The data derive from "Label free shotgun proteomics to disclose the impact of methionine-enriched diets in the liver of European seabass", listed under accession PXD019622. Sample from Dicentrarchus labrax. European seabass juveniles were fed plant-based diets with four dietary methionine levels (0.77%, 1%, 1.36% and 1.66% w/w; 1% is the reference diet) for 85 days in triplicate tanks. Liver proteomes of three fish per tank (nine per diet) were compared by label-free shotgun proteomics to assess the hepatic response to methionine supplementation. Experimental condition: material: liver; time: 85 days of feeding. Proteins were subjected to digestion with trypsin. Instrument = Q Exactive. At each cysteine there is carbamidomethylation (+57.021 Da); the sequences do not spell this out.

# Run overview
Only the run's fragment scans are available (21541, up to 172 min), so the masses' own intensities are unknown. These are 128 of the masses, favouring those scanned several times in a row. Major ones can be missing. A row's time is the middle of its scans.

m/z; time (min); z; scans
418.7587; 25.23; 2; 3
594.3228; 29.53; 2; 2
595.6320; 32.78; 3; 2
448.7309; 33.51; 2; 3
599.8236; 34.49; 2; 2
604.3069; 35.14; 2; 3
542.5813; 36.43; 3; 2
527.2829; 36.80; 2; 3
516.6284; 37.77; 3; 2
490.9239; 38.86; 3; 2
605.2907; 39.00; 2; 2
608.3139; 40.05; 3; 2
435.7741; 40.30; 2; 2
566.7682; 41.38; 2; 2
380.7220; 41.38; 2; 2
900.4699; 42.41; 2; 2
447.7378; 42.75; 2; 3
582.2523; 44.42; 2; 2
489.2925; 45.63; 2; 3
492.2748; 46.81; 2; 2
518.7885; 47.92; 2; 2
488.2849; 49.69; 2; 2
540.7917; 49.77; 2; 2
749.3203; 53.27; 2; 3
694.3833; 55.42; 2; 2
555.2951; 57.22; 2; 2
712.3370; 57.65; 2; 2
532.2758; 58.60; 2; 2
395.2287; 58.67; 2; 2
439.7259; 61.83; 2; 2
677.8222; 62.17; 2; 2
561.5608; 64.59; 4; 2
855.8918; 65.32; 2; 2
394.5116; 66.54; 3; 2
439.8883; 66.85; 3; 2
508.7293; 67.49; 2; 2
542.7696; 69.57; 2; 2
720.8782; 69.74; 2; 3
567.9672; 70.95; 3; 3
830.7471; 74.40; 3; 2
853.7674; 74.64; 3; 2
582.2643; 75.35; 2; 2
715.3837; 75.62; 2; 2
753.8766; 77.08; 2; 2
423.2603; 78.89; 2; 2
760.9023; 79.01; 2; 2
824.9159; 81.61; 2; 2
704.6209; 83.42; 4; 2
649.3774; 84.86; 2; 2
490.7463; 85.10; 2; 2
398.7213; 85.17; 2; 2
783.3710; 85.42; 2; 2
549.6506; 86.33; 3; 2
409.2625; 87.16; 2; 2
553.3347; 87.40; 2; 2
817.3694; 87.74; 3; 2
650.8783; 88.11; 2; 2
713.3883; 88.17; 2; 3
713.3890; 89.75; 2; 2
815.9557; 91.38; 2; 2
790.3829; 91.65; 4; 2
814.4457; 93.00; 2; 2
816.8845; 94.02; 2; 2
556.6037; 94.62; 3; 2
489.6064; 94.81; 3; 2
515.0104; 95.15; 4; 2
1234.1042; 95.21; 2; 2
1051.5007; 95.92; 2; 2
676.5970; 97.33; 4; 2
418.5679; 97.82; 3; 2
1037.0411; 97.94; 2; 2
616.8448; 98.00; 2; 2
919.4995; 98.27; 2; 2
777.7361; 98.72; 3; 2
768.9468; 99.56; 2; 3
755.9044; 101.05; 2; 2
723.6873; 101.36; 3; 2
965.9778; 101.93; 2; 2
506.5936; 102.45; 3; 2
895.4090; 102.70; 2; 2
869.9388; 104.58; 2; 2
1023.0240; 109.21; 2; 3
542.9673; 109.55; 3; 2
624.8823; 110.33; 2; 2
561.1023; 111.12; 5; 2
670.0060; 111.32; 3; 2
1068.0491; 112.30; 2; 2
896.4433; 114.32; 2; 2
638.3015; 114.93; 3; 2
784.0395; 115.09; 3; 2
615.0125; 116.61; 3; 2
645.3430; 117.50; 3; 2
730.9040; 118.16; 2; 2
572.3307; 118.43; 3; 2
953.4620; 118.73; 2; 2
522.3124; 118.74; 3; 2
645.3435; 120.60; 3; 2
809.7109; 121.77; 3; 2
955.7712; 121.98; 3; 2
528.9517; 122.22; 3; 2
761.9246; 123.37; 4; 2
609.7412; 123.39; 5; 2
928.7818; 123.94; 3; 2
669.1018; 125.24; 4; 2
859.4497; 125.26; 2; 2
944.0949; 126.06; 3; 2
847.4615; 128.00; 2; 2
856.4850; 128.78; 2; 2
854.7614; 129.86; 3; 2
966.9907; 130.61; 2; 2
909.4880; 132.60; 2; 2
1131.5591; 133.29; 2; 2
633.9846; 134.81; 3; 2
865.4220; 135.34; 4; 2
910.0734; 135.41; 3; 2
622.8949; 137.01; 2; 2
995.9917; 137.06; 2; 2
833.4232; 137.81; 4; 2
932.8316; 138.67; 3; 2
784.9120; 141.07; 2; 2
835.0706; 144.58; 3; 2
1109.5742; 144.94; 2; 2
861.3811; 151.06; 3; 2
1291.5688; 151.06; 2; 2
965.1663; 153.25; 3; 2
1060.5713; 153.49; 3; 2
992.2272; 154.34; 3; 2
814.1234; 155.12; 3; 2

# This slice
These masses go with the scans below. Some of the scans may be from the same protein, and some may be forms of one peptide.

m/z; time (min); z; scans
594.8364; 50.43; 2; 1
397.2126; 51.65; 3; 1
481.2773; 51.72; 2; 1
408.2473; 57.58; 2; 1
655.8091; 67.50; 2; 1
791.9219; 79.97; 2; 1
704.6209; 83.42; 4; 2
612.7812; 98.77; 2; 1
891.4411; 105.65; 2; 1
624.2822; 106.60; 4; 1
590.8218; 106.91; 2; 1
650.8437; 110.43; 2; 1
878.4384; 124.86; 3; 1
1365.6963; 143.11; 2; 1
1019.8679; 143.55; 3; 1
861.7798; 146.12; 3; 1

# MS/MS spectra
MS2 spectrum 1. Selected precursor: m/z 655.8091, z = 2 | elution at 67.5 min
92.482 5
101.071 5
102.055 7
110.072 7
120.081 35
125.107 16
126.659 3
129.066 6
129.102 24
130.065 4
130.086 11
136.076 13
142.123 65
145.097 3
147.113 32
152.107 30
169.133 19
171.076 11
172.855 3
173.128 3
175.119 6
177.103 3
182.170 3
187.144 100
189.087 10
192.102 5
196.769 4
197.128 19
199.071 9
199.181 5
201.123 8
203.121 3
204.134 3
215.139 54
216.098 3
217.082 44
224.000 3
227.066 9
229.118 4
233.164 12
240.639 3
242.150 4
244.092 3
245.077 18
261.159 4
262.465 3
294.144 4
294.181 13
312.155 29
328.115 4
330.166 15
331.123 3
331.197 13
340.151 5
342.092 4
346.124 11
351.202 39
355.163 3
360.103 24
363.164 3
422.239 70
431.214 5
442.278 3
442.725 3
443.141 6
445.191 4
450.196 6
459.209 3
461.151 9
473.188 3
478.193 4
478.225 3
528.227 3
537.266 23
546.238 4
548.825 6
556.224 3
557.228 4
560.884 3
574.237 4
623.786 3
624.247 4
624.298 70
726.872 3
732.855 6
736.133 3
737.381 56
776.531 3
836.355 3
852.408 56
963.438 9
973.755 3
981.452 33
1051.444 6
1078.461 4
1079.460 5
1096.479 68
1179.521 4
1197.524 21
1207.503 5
Hits:
* LTDEDLSDAGFK 0.99
Source protein: Dimethylglycine dehydrogenase, mitochondrial (dmgdh, A0A8C4DC00)
Labelled peaks: 101.071 AG-CO internal, 102.055 imm(E), 120.081 imm(F), 129.066 AG internal, 129.102 y1-H2O, 130.086 y1-NH3, 147.113 y1, 173.128 LS-CO internal, 187.144 a2, 189.087 TD-CO internal, 197.128 b2-H2O, 199.071 TD-H2O internal, 201.123 LS internal, 215.139 b2, 217.082 TD internal, 227.066 DE-H2O internal, 229.118 DL internal, 244.092 DAG internal, 245.077 DE internal, 294.181 y2, 312.155 b3-H2O, 328.115 TDE-H2O internal, 330.166 b3, 331.123 SDAG internal, 342.092 DED-H2O internal, 346.124 TDE internal, 351.202 y3, 360.103 DED internal, 422.239 y4, 431.214 a4, 445.191 EDLS internal, 459.209 b4, 461.151 TDED internal, 473.188 DEDL internal, 537.266 y5, 546.238 a5, 556.224 b5-H2O, 574.237 b5, 624.298 y6, 737.381 y7, 852.408 y8, 963.438 y9-H2O, 981.452 y9, 1078.461 y10-H2O, 1079.460 y10-NH3, 1096.479 y10, 1179.521 y11-H2O, 1197.524 y11

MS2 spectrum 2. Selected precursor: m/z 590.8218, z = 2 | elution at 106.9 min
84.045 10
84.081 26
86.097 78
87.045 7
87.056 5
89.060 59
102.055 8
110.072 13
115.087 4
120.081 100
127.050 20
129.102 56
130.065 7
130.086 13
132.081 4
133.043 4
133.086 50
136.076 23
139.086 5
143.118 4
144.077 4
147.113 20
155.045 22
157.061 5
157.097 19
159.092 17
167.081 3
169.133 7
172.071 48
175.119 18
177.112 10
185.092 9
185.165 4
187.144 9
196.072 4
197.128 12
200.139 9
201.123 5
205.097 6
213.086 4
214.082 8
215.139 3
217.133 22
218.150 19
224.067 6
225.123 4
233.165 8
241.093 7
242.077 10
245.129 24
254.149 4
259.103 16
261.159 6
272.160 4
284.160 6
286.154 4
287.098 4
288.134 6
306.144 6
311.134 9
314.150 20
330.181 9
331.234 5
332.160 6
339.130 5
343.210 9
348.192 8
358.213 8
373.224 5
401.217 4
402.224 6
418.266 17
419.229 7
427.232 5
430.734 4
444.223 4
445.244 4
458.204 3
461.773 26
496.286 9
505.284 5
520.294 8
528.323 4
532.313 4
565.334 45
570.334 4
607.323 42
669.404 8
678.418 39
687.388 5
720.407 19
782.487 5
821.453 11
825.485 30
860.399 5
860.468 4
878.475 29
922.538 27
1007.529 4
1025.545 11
Hits:
* MLSIFGLSGGAK 0.65
Source protein: Zinc finger protein 106a (A0A8C4HFG5), if the peptide is right
Labelled peaks: 84.081 imm(K-NH3), 86.097 imm(L/I), 120.081 imm(F), 129.102 y1-H2O, 130.086 y1-NH3, 147.113 y1, 200.139 y2-H2O, 201.123 y2-NH3, 217.133 a2, 218.150 y2, 245.129 b2, 314.150 b3-H2O, 330.181 SIF-H2O internal, 332.160 b3, 348.192 SIF internal, 401.217 y5-H2O, 419.229 y5, 427.232 b4-H2O, 445.244 b4, 532.313 y6

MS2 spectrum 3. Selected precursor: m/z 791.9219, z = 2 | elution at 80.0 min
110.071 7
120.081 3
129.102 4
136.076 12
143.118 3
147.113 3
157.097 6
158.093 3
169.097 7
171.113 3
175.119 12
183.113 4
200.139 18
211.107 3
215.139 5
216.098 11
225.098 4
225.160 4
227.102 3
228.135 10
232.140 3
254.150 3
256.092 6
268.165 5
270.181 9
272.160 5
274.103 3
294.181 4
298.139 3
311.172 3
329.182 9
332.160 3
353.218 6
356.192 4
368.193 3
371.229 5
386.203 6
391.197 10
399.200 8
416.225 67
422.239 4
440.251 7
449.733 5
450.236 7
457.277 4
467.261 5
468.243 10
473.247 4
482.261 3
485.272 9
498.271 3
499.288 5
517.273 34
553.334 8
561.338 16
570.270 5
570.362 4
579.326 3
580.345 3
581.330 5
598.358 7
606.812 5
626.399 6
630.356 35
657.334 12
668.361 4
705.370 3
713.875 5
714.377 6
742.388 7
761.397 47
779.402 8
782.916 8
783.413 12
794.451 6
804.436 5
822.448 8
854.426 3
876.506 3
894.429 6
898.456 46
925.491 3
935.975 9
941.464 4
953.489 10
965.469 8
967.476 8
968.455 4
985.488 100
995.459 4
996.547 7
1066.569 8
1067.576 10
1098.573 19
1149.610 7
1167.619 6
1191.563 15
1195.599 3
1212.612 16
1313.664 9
Hits:
* VGLTNISHMLTPSGR 0.99
Source protein: Dimethylglycine dehydrogenase, mitochondrial (dmgdh, A0A8C4DC00)
Labelled peaks: 110.071 imm(H), 129.102 a2, 143.118 GL-CO internal, 157.097 b2, 158.093 y1-NH3, 171.113 GL internal, 175.119 y1, 200.139 NI-CO internal, 215.139 LT internal, 216.098 TN internal, 225.098 SH internal, 228.135 NI internal, 232.140 y2, 254.150 GLT-H2O internal, 270.181 b3, 272.160 GLT internal, 311.172 LTN-H2O internal, 329.182 LTN internal, 353.218 b4-H2O, 371.229 b4, 386.203 GLTN internal, 399.200 y4-NH3, 416.225 y4, 449.733 y8++, 457.277 a5, 467.261 b5-H2O, 468.243 b5-NH3, 485.272 b5, 517.273 y5, 570.362 a6, 580.345 b6-H2O, 581.330 b6-NH3, 598.358 b6, 606.812 y11++, 630.356 y6, 657.334 y12++, 668.361 b7-NH3, 705.370 y13-NH3++, 713.875 y13++, 714.377 y13++ isotope, 742.388 y14++, 761.397 y7, 782.916 prec-H2O++, 783.413 prec-NH3++, 794.451 a8, 804.436 b8-H2O, 822.448 b8, 898.456 y8, 925.491 a9, 953.489 b9, 967.476 y9-H2O, 968.455 y9-NH3, 985.488 y9, 1066.569 b10, 1067.576 b10 isotope, 1098.573 y10, 1149.610 b11-H2O, 1167.619 b11, 1195.599 y11-NH3, 1212.612 y11, 1313.664 y12

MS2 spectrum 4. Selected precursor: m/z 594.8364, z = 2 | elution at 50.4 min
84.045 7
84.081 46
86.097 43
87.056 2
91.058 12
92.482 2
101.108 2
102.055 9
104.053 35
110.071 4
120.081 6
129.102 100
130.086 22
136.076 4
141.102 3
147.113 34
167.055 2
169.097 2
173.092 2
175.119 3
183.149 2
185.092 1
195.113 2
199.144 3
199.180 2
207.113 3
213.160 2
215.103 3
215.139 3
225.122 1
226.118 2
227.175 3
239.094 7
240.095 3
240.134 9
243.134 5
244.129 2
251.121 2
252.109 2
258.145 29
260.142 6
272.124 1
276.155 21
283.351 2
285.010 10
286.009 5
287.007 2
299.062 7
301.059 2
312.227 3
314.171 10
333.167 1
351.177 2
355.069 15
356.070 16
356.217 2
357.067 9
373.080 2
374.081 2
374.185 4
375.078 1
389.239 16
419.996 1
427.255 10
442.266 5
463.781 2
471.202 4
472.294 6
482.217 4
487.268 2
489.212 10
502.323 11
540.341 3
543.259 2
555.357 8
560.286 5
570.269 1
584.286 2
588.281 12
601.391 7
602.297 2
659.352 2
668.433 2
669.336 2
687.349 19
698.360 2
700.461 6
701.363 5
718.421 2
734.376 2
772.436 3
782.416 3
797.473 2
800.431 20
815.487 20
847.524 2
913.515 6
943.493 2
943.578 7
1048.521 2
Hits:
* GGMKDVVLLEK 0.99
Source protein: Dimethylglycine dehydrogenase, mitochondrial (dmgdh, A0A8C4DC00)
Labelled peaks: 84.045 imm(E-H2O), 84.081 imm(K-NH3), 86.097 imm(L/I), 87.056 a2, 101.108 imm(K), 102.055 imm(E), 104.053 imm(M), 129.102 y1-H2O, 130.086 y1-NH3, 147.113 y1, 199.144 VV internal, 199.180 LL-CO internal, 213.160 VL internal, 215.103 DV internal, 215.139 LE-CO internal, 225.122 LE-H2O internal, 227.175 LL internal, 243.134 LE internal, 244.129 KD internal, 258.145 y2-H2O, 260.142 MK internal, 276.155 y2, 312.227 VVL internal, 314.171 DVV internal, 356.217 LLE internal, 374.185 b4, 389.239 y3, 427.255 DVVL internal, 442.266 KDVV internal, 463.781 y8-NH3++, 471.202 b5-H2O, 472.294 y8++, 489.212 b5, 502.323 y4, 560.286 a6, 570.269 b6-H2O, 588.281 b6, 601.391 y5, 659.352 a7, 669.336 b7-H2O, 687.349 b7, 700.461 y6, 772.436 a8, 782.416 b8-H2O, 797.473 y7-H2O, 800.431 b8, 815.487 y7, 913.515 b9, 943.578 y8

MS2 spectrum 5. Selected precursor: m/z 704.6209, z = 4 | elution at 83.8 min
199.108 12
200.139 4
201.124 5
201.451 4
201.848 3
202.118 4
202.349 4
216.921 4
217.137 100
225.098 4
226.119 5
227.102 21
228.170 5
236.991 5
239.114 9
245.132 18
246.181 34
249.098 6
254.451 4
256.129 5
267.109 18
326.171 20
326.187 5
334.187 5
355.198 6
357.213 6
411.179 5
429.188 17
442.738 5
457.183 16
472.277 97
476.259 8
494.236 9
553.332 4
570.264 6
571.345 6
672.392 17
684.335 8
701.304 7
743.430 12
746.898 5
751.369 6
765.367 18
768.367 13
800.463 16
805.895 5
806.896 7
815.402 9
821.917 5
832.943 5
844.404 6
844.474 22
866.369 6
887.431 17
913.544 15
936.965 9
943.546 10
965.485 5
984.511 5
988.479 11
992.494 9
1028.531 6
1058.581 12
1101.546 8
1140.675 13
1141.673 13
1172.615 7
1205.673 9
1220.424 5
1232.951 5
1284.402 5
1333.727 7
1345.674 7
Hits:
* MIGFDHPTIPVHHQYVVTATVPEVK 0.99
Source protein: Dimethylglycine dehydrogenase, mitochondrial (dmgdh, A0A8C4DC00)
Labelled peaks: 199.108 PT internal, 201.124 VT internal, 217.137 a2, 227.102 PE internal, 228.170 y2-H2O, 245.132 b2, 246.181 y2, 326.171 VPE internal, 334.187 PVH internal, 357.213 y3-H2O, 429.188 HQY internal, 457.183 GFDH internal, 472.277 y4, 553.332 y5-H2O, 571.345 y5, 672.392 y6, 701.304 b6, 743.430 y7, 805.895 b14++, 844.474 y8, 887.431 b15++, 936.965 b16++, 943.546 y9, 1205.673 y11, 1333.727 y12, 1345.674 b12

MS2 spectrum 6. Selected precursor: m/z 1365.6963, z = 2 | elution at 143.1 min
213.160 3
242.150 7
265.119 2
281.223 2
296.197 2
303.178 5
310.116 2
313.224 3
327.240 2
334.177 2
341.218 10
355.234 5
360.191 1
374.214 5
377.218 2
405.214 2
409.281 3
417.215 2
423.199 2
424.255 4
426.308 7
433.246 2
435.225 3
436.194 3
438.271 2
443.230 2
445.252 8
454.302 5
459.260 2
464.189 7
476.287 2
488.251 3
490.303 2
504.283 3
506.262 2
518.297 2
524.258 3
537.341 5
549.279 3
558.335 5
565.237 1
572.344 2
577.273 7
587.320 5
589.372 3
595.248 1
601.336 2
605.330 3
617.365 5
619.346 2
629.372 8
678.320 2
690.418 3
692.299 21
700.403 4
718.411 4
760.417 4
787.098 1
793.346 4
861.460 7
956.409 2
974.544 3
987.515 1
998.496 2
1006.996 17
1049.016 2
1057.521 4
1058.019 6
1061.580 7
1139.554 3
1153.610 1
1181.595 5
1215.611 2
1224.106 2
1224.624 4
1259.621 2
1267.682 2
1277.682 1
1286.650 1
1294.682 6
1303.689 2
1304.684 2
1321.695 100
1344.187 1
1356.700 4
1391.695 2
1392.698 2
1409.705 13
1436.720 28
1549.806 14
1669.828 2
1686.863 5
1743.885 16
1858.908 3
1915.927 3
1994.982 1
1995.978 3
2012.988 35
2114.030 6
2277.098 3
Hits:
* VLAGLYTPGDGHIDPYSLTMALAAGAR 0.99
Source protein: Dimethylglycine dehydrogenase, mitochondrial (dmgdh, A0A8C4DC00)
Labelled peaks: 213.160 b2, 242.150 LAG internal, 265.119 YT internal, 303.178 y3, 310.116 DGH internal, 313.224 a4, 334.177 GLY internal, 341.218 b4, 355.234 LAGL internal, 374.214 y4, 405.214 AGLY internal, 417.215 LTMA internal, 423.199 DGHI internal, 426.308 a5, 435.225 GLYT internal, 445.252 y5, 454.302 b5, 464.189 PGDGH internal, 558.335 y6, 577.273 PGDGHI internal, 589.372 a6, 617.365 b6, 629.372 y7, 690.418 a7, 700.403 b7-H2O, 718.411 b7, 760.417 y8, 861.460 y9, 974.544 y10, 987.515 b10, 1006.996 y20++, 1049.016 y21-NH3++, 1057.521 y21++, 1058.019 y21++ isotope, 1061.580 y11, 1181.595 b12, 1224.106 y24++, 1259.621 y25++, 1294.682 b13, 1303.689 y13-H2O, 1304.684 y13-H2O isotope, 1321.695 y13, 1356.700 prec-H2O++, 1391.695 b14-H2O, 1392.698 b14-H2O isotope, 1409.705 b14, 1436.720 y14, 1549.806 y15, 1669.828 b16, 1686.863 y16, 1743.885 y17, 1858.908 y18, 1915.927 y19, 1994.982 y20-H2O, 1995.978 y20-H2O isotope, 2012.988 y20, 2114.030 y21, 2277.098 y22

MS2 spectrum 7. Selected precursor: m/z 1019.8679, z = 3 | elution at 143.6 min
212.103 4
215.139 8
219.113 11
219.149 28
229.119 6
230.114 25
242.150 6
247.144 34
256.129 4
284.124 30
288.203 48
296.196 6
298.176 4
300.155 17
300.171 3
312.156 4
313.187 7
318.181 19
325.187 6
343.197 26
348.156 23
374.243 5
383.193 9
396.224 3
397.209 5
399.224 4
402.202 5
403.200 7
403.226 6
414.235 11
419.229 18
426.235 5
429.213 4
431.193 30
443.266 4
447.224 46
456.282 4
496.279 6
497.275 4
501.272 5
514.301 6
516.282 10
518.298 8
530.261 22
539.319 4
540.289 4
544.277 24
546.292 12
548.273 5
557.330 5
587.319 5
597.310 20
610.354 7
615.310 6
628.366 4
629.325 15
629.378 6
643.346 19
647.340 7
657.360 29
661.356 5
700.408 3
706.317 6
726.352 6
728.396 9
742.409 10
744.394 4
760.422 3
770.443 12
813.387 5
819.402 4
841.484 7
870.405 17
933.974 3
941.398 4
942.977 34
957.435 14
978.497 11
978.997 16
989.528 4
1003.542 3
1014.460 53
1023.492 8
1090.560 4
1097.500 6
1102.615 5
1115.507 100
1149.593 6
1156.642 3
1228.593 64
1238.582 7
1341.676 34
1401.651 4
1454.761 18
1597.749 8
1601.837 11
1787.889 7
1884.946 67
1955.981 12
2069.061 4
Hits:
* VFAEVTITQLAPGEFLLITGSGSEGHDLR 0.99
Source protein: Dimethylglycine dehydrogenase, mitochondrial (dmgdh, A0A8C4DC00)
Labelled peaks: 212.103 TQ-H2O internal, 215.139 TI internal, 219.113 FA internal, 219.149 a2, 229.119 EV internal, 230.114 TQ internal, 242.150 QL internal, 247.144 b2, 284.124 PGE internal, 288.203 y2, 300.155 AEV internal, 300.171 b3-H2O, 313.187 QLA internal, 318.181 b3, 325.187 ITQ-H2O internal, 343.197 ITQ internal, 348.156 FAE internal, 374.243 FLL internal, 403.226 y3, 414.235 TQLA internal, 419.229 a4, 429.213 b4-H2O, 431.193 PGEF internal, 447.224 b4, 456.282 ITQL internal, 518.298 a5, 540.289 y4, 544.277 PGEFL internal, 546.292 b5, 597.310 y5, 629.325 b6-H2O, 647.340 b6, 657.360 PGEFLL internal, 726.352 y6, 742.409 b7-H2O, 760.422 b7, 813.387 y7, 870.405 y8, 933.974 y18-H2O++, 942.977 y18++, 957.435 y9, 978.497 y19++, 978.997 y19++ isotope, 989.528 b9, 1014.460 y10, 1090.560 y21-NH3++, 1097.500 y11-H2O, 1102.615 b10, 1115.507 y11, 1149.593 y22++, 1228.593 y12, 1341.676 y13, 1454.761 y14, 1601.837 y15, 1787.889 y17, 1884.946 y18, 1955.981 y19, 2069.061 y20

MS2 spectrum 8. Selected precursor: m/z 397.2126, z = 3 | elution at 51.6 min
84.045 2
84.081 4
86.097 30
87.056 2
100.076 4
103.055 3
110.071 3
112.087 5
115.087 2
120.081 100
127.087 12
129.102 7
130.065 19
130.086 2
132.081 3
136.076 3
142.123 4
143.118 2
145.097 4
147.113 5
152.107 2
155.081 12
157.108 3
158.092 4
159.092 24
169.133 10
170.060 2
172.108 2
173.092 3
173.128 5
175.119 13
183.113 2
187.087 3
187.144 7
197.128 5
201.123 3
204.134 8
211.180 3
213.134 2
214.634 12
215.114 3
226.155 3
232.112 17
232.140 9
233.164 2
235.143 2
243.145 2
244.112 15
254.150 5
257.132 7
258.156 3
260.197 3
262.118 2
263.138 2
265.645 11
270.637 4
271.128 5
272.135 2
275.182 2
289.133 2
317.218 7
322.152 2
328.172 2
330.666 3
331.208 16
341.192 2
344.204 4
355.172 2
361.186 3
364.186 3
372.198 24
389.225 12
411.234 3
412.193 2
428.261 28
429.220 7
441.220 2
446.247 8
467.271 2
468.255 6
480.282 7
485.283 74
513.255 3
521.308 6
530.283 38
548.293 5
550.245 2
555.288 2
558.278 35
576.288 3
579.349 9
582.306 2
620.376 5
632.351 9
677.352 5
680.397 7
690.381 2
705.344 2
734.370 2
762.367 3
Hits:
* RTNWFGPVGR 0.99
Source protein: Dimethylglycine dehydrogenase, mitochondrial (dmgdh, A0A8C4DC00)
Labelled peaks: 87.056 imm(N), 112.087 imm(R-NH3), 120.081 imm(F), 127.087 GP-CO internal, 155.081 GP internal, 157.108 y1-H2O, 158.092 y1-NH3, 159.092 imm(W), 169.133 PV-CO internal, 175.119 y1, 197.128 PV internal, 214.634 y4++, 215.114 y2-NH3, 232.140 y2, 243.145 y5++, 254.150 GPV internal, 258.156 b2, 270.637 b4-H2O++, 271.128 b4-NH3++, 331.208 y3, 344.204 a3, 355.172 b3-NH3, 372.198 b3, 411.234 y4-NH3, 428.261 y4, 468.255 y5-NH3, 485.283 y5, 530.283 a4, 558.278 b4, 632.351 y6, 677.352 a5, 705.344 b5, 734.370 a6, 762.367 b6

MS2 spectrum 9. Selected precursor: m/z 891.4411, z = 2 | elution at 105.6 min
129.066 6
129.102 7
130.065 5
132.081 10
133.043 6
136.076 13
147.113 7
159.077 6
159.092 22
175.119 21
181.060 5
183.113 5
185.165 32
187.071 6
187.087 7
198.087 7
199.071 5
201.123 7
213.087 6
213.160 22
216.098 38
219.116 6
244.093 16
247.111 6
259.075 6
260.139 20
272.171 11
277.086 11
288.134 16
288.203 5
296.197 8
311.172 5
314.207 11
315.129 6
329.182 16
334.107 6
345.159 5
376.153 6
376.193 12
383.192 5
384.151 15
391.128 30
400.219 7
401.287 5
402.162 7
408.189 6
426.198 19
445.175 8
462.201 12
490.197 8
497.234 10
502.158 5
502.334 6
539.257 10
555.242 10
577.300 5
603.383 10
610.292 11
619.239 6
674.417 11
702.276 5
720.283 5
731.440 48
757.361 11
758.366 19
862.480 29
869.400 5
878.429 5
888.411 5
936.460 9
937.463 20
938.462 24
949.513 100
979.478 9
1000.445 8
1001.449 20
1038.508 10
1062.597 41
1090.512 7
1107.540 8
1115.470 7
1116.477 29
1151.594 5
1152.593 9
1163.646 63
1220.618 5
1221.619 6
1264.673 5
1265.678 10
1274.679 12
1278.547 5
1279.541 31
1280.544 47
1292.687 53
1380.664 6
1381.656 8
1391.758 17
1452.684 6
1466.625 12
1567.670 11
Hits:
* SQLACIQTDSVADMLK picked at isotope +2 0.90
Source protein: Porphobilinogen deaminase (LOC127362286, A0A8C4DY75)
Labelled peaks: 129.102 y1-H2O, 133.043 imm(C(cam)), 147.113 y1, 198.087 b2-H2O, 199.071 b2-NH3, 216.098 b2, 311.172 b3-H2O, 329.182 b3, 383.192 b4-NH3, 400.219 b4, 577.300 y5, 878.429 y8, 979.478 y9, 1000.445 b9-NH3, 1001.449 b9-NH3 isotope, 1090.512 y10-NH3, 1107.540 y10, 1220.618 y11, 1221.619 y11 isotope

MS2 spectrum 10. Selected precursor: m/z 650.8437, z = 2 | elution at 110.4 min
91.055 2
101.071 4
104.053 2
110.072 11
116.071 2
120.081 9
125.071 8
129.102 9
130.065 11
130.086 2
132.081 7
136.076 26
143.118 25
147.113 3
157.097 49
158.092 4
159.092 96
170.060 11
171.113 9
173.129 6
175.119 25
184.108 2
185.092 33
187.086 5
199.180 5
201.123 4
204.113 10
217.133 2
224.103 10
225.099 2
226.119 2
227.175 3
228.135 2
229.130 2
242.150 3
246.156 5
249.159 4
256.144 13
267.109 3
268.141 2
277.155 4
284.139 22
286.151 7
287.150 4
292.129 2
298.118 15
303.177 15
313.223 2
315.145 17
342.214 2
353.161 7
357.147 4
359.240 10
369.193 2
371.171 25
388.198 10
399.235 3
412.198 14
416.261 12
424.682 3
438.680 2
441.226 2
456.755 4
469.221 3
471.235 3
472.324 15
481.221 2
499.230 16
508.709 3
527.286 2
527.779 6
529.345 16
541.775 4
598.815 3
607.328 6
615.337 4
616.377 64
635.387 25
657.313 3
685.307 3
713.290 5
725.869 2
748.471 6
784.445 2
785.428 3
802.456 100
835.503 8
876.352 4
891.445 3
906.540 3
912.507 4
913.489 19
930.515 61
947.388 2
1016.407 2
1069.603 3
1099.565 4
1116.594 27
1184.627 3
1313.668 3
Hits:
* SPWQWSLIQR 0.99
Source protein: NADH dehydrogenase [ubiquinone] 1 alpha subcomplex subunit 1 (A0A8P4G3B6)
Labelled peaks: 101.071 imm(Q), 157.097 a2, 158.092 y1-NH3, 159.092 imm(W), 173.129 SL-CO internal, 175.119 y1, 185.092 b2, 199.180 LI-CO internal, 201.123 SL internal, 227.175 LI internal, 242.150 IQ internal, 256.144 PW-CO internal, 284.139 PW internal, 286.151 y2-NH3, 287.150 WQ-CO internal, 303.177 y2, 315.145 WQ internal, 353.161 b3-H2O, 371.171 b3, 399.235 y3-NH3, 412.198 PWQ internal, 416.261 y3, 456.755 y7-H2O++, 471.235 a4, 481.221 b4-H2O, 499.230 b4, 529.345 y4, 598.815 y9-NH3++, 607.328 y9++, 616.377 y5, 657.313 a5, 685.307 b5, 784.445 y6-H2O, 785.428 y6-NH3, 802.456 y6, 912.507 y7-H2O, 913.489 y7-NH3, 930.515 y7, 1099.565 y8-NH3, 1116.594 y8

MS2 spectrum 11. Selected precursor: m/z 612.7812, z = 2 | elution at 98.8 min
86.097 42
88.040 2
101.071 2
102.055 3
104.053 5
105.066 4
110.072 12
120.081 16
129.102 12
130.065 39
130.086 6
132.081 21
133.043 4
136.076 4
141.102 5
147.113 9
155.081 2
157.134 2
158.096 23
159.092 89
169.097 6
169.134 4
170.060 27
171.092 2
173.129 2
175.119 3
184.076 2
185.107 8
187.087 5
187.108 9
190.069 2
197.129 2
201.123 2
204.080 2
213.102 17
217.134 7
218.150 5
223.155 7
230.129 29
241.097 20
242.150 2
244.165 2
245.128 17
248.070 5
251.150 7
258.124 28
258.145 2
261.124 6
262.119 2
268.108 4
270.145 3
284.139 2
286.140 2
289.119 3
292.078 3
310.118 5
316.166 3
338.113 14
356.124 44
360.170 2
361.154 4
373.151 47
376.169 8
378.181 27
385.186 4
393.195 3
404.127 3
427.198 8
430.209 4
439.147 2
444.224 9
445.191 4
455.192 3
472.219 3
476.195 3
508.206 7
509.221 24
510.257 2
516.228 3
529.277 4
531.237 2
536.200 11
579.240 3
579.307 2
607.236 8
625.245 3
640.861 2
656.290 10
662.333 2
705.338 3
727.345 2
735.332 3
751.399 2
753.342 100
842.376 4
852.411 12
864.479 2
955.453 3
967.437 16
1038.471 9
Hits:
* WADVPFMCAK 0.99
Source protein: Dimethylglycine dehydrogenase, mitochondrial (dmgdh, A0A8C4DC00)
Labelled peaks: 88.040 imm(D), 104.053 imm(M), 120.081 imm(F), 129.102 y1-H2O, 130.086 y1-NH3, 133.043 imm(C(cam)), 147.113 y1, 159.092 imm(W), 169.134 VP-CO internal, 197.129 VP internal, 201.123 y2-NH3, 217.134 PF-CO internal, 218.150 y2, 230.129 a2, 245.128 PF internal, 258.124 b2, 286.140 ADV internal, 292.078 MC internal, 360.170 y3-H2O, 361.154 y3-NH3, 373.151 b3, 376.169 PFM internal, 378.181 y3, 439.147 FMC internal, 444.224 a4, 472.219 b4, 509.221 y4, 536.200 PFMC internal, 607.236 PFMCA internal, 656.290 y5, 753.342 y6, 852.411 y7, 967.437 y8, 1038.471 y9

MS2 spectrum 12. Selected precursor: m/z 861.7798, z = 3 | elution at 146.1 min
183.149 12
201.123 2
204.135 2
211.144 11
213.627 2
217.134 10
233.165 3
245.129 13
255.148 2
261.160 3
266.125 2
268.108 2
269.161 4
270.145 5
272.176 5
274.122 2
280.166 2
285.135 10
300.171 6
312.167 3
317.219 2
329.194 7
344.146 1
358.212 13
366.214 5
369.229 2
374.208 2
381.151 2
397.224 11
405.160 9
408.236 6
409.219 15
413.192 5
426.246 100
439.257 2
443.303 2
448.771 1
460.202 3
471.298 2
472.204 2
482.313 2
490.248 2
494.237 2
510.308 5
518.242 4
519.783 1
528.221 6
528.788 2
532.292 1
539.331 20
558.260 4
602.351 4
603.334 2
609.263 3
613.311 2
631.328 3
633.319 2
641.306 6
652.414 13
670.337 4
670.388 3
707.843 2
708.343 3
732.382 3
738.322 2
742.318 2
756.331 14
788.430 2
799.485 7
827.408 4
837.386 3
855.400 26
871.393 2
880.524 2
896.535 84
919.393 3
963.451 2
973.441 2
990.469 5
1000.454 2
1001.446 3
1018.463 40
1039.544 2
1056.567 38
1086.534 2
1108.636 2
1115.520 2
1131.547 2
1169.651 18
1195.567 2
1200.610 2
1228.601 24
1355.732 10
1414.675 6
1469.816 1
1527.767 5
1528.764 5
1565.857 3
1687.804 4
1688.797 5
Hits:
* FHQDIDVYPLWLCPFLLPPGR 0.99
Source protein: Delta(24)-sterol reductase (dhcr24, A0A8C4E4I6)
Labelled peaks: 183.149 PL-CO internal, 211.144 PL internal, 213.627 y4++, 217.134 PF-CO internal, 233.165 FL-CO internal, 245.129 PF internal, 261.160 FL internal, 266.125 HQ internal, 272.176 LW-CO internal, 274.122 LC internal, 285.135 b2, 300.171 LW internal, 312.167 y3-NH3, 329.194 y3, 344.146 DID internal, 358.212 PFL internal, 374.208 YPL internal, 381.151 HQD internal, 397.224 PLW internal, 405.160 CPF internal, 408.236 y4-H2O, 409.219 y4-NH3, 413.192 b3, 426.246 y4, 448.771 y8++, 460.202 WLC internal, 471.298 PFLL internal, 472.204 QDID internal, 494.237 HQDI internal, 510.308 PLWL internal, 518.242 LCPF internal, 528.221 b4, 528.788 y9++, 539.331 y5, 558.260 b9++, 613.311 a5, 641.306 b5, 652.414 y6, 670.337 PLWLC internal, 707.843 b11++, 738.322 b6-H2O, 756.331 b6, 799.485 y7, 827.408 a7, 837.386 b7-H2O, 855.400 b7, 896.535 y8, 990.469 a8, 1000.454 b8-H2O, 1001.446 b8-NH3, 1018.463 b8, 1039.544 y9-NH3, 1056.567 y9, 1115.520 b9, 1169.651 y10, 1200.610 a10, 1228.601 b10, 1355.732 y11, 1414.675 b11, 1527.767 b12, 1528.764 b12 isotope, 1565.857 y13, 1687.804 b13, 1688.797 b13 isotope

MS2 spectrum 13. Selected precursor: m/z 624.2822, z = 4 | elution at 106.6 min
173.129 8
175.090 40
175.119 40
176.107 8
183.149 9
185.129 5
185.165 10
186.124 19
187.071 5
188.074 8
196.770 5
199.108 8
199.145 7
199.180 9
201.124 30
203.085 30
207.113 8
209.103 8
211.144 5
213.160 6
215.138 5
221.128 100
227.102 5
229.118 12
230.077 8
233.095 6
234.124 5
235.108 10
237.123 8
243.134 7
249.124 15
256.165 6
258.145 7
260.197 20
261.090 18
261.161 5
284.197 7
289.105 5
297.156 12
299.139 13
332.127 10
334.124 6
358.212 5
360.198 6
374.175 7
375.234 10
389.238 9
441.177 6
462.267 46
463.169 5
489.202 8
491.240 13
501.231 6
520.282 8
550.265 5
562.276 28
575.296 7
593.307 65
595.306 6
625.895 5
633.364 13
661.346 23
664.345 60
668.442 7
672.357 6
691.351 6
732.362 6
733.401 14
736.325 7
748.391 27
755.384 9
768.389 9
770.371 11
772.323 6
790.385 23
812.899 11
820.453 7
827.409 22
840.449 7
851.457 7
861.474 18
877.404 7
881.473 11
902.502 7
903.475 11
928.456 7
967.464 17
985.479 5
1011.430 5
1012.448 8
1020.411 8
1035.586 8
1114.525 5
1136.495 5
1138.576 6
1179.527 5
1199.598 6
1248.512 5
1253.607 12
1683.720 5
Hits:
* AMMEAGKDEGIDNFGTYAMSSLR 0.99
Source protein: Dimethylglycine dehydrogenase, mitochondrial (dmgdh, A0A8C4DC00)
Labelled peaks: 175.090 a2, 175.119 y1, 203.085 b2, 297.156 y5++, 332.127 MEA internal, 334.124 b3, 358.212 y3-NH3, 375.234 y3, 462.267 y4, 463.169 b4, 575.296 y5-H2O, 593.307 y5, 664.345 y6, 827.409 y7, 928.456 y8, 967.464 y9-H2O, 985.479 y9, 1020.411 b10, 1114.525 y10-H2O, 1248.512 b12

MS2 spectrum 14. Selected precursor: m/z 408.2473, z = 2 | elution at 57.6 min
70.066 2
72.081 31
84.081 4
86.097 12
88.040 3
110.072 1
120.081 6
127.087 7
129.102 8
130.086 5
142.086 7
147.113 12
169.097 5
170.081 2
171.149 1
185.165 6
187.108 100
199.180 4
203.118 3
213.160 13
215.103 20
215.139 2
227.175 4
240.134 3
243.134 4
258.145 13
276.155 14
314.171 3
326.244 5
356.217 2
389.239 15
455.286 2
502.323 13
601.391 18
Compared with scan 4, this peptide measures about 373.18 Da lighter. Recurring here: scan 4's y1, y2, y3, y4 and y5. Shifted by that mass: scan 4's b6 to 215.103 (b2 here), b7 to 314.171 (b3 here).
Hits:
* DVVLLEK 0.99
Source protein: Dimethylglycine dehydrogenase, mitochondrial (dmgdh, A0A8C4DC00)
Labelled peaks: 72.081 imm(V), 84.081 imm(K-NH3), 86.097 imm(L/I), 88.040 a1, 129.102 y1-H2O, 130.086 y1-NH3, 147.113 y1, 185.165 VL-CO internal, 187.108 a2, 199.180 LL-CO internal, 213.160 VL internal, 215.103 b2, 215.139 LE-CO internal, 227.175 LL internal, 243.134 LE internal, 258.145 y2-H2O, 276.155 y2, 314.171 b3, 326.244 VLL internal, 356.217 LLE internal, 389.239 y3, 455.286 VLLE internal, 502.323 y4, 601.391 y5

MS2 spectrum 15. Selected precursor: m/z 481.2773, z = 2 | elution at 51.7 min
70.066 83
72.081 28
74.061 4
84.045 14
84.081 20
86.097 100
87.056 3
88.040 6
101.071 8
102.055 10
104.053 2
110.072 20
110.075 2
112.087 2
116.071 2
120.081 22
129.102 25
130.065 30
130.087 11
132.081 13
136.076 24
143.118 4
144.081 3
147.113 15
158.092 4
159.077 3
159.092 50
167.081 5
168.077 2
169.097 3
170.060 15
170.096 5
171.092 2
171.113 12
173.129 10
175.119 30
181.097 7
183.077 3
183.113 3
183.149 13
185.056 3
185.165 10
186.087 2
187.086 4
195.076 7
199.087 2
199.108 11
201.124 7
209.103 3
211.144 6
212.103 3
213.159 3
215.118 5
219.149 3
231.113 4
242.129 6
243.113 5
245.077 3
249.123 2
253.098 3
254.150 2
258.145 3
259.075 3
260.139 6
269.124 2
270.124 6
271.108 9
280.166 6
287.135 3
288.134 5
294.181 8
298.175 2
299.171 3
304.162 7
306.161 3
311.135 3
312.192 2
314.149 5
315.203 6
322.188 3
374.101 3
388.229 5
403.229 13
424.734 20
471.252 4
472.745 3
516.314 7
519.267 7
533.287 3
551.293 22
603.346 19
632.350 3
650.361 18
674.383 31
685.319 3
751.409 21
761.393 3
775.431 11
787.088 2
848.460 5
Hits:
* LPTVYNVR 0.99
Source protein: Si:ch73-334d15.1 (LOC127373457, A0A8C4ET90)
Labelled peaks: 70.066 imm(P), 72.081 imm(V), 74.061 imm(T), 86.097 imm(L/I), 87.056 imm(N), 112.087 imm(R-NH3), 136.076 imm(Y), 158.092 y1-NH3, 175.119 y1, 183.149 a2, 211.144 b2, 280.166 PTV-H2O internal, 294.181 b3-H2O, 298.175 PTV internal, 312.192 b3, 388.229 y3, 424.734 y7++, 533.287 y4-H2O, 551.293 y4, 650.361 y5, 751.409 y6, 848.460 y7
Further peaks fit a co-eluting peptide: WTASIVER (2+, m/z 481.26): 288.134 b2, 304.162 y2, 403.229 y3, 516.314 y4, 603.346 y5, 674.383 y6, 775.431 y7

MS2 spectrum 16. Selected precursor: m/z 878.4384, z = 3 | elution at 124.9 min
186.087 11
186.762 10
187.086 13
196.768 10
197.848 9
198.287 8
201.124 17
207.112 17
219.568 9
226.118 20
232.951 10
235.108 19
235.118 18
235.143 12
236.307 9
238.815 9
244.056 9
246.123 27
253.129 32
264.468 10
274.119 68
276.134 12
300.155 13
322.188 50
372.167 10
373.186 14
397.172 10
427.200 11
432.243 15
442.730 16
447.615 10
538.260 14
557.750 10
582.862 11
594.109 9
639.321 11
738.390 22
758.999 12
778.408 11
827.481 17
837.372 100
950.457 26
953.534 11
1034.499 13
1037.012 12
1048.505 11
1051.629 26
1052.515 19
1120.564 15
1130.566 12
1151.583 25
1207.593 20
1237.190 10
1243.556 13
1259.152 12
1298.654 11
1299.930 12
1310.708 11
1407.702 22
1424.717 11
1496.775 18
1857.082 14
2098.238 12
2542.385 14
Hits:
* HPFASVVGQEVFQSGIIPSDTDFR 0.99
Source protein: Endoplasmic reticulum metallopeptidase 1 (LOC127370057, A0A8P4G7U1)
Labelled peaks: 235.118 b2, 322.188 y2, 538.260 y4, 639.321 b6, 738.390 b7, 837.372 y7, 950.457 y8, 1034.499 b10-H2O, 1052.515 b10, 1120.564 y10, 1151.583 b11, 1207.593 y11, 1298.654 b12

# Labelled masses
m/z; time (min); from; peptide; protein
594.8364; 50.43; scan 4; GGMKDVVLLEK; dmgdh
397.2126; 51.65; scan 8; RTNWFGPVGR; dmgdh
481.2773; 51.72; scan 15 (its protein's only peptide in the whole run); LPTVYNVR; Si:ch73-334d15.1 (A0A8C4ET90) (rests on one peptide)
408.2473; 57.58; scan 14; DVVLLEK; dmgdh
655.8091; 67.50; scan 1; LTDEDLSDAGFK; dmgdh
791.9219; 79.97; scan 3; VGLTNISHMLTPSGR; dmgdh
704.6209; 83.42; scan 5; MIGFDHPTIPVHHQYVVTATVPEVK; dmgdh
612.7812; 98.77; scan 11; WADVPFMCAK; dmgdh
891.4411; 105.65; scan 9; SQLACIQTDSVADMLK picked at isotope +2; Porphobilinogen deaminase (A0A8C4DY75)
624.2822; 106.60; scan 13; AMMEAGKDEGIDNFGTYAMSSLR; dmgdh
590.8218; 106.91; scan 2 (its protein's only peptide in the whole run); MLSIFGLSGGAK (uncertain); Zinc finger protein 106a (A0A8C4HFG5), if the peptide is right (rests on one peptide)
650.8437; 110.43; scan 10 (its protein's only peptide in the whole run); SPWQWSLIQR; NADH dehydrogenase [ubiquinone] 1 alpha subcomplex subunit 1 (A0A8P4G3B6) (rests on one peptide)
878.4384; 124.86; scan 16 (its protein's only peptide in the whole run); HPFASVVGQEVFQSGIIPSDTDFR; Endoplasmic reticulum metallopeptidase 1 (A0A8P4G7U1) (rests on one peptide)
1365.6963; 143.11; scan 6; VLAGLYTPGDGHIDPYSLTMALAAGAR; dmgdh
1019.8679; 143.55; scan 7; VFAEVTITQLAPGEFLLITGSGSEGHDLR; dmgdh
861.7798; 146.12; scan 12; FHQDIDVYPLWLCPFLLPPGR; dhcr24

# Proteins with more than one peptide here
- Scans 1, 3, 4, 5, 6, 7, 8, 11, 13 and 14: 10 peptides of Dimethylglycine dehydrogenase, mitochondrial (dmgdh, A0A8C4DC00). These scans cover residues 76-86, 186-212, 263-287, 440-449, 516-525, 567-610, 649-660 and 702-724 of its 870 residues.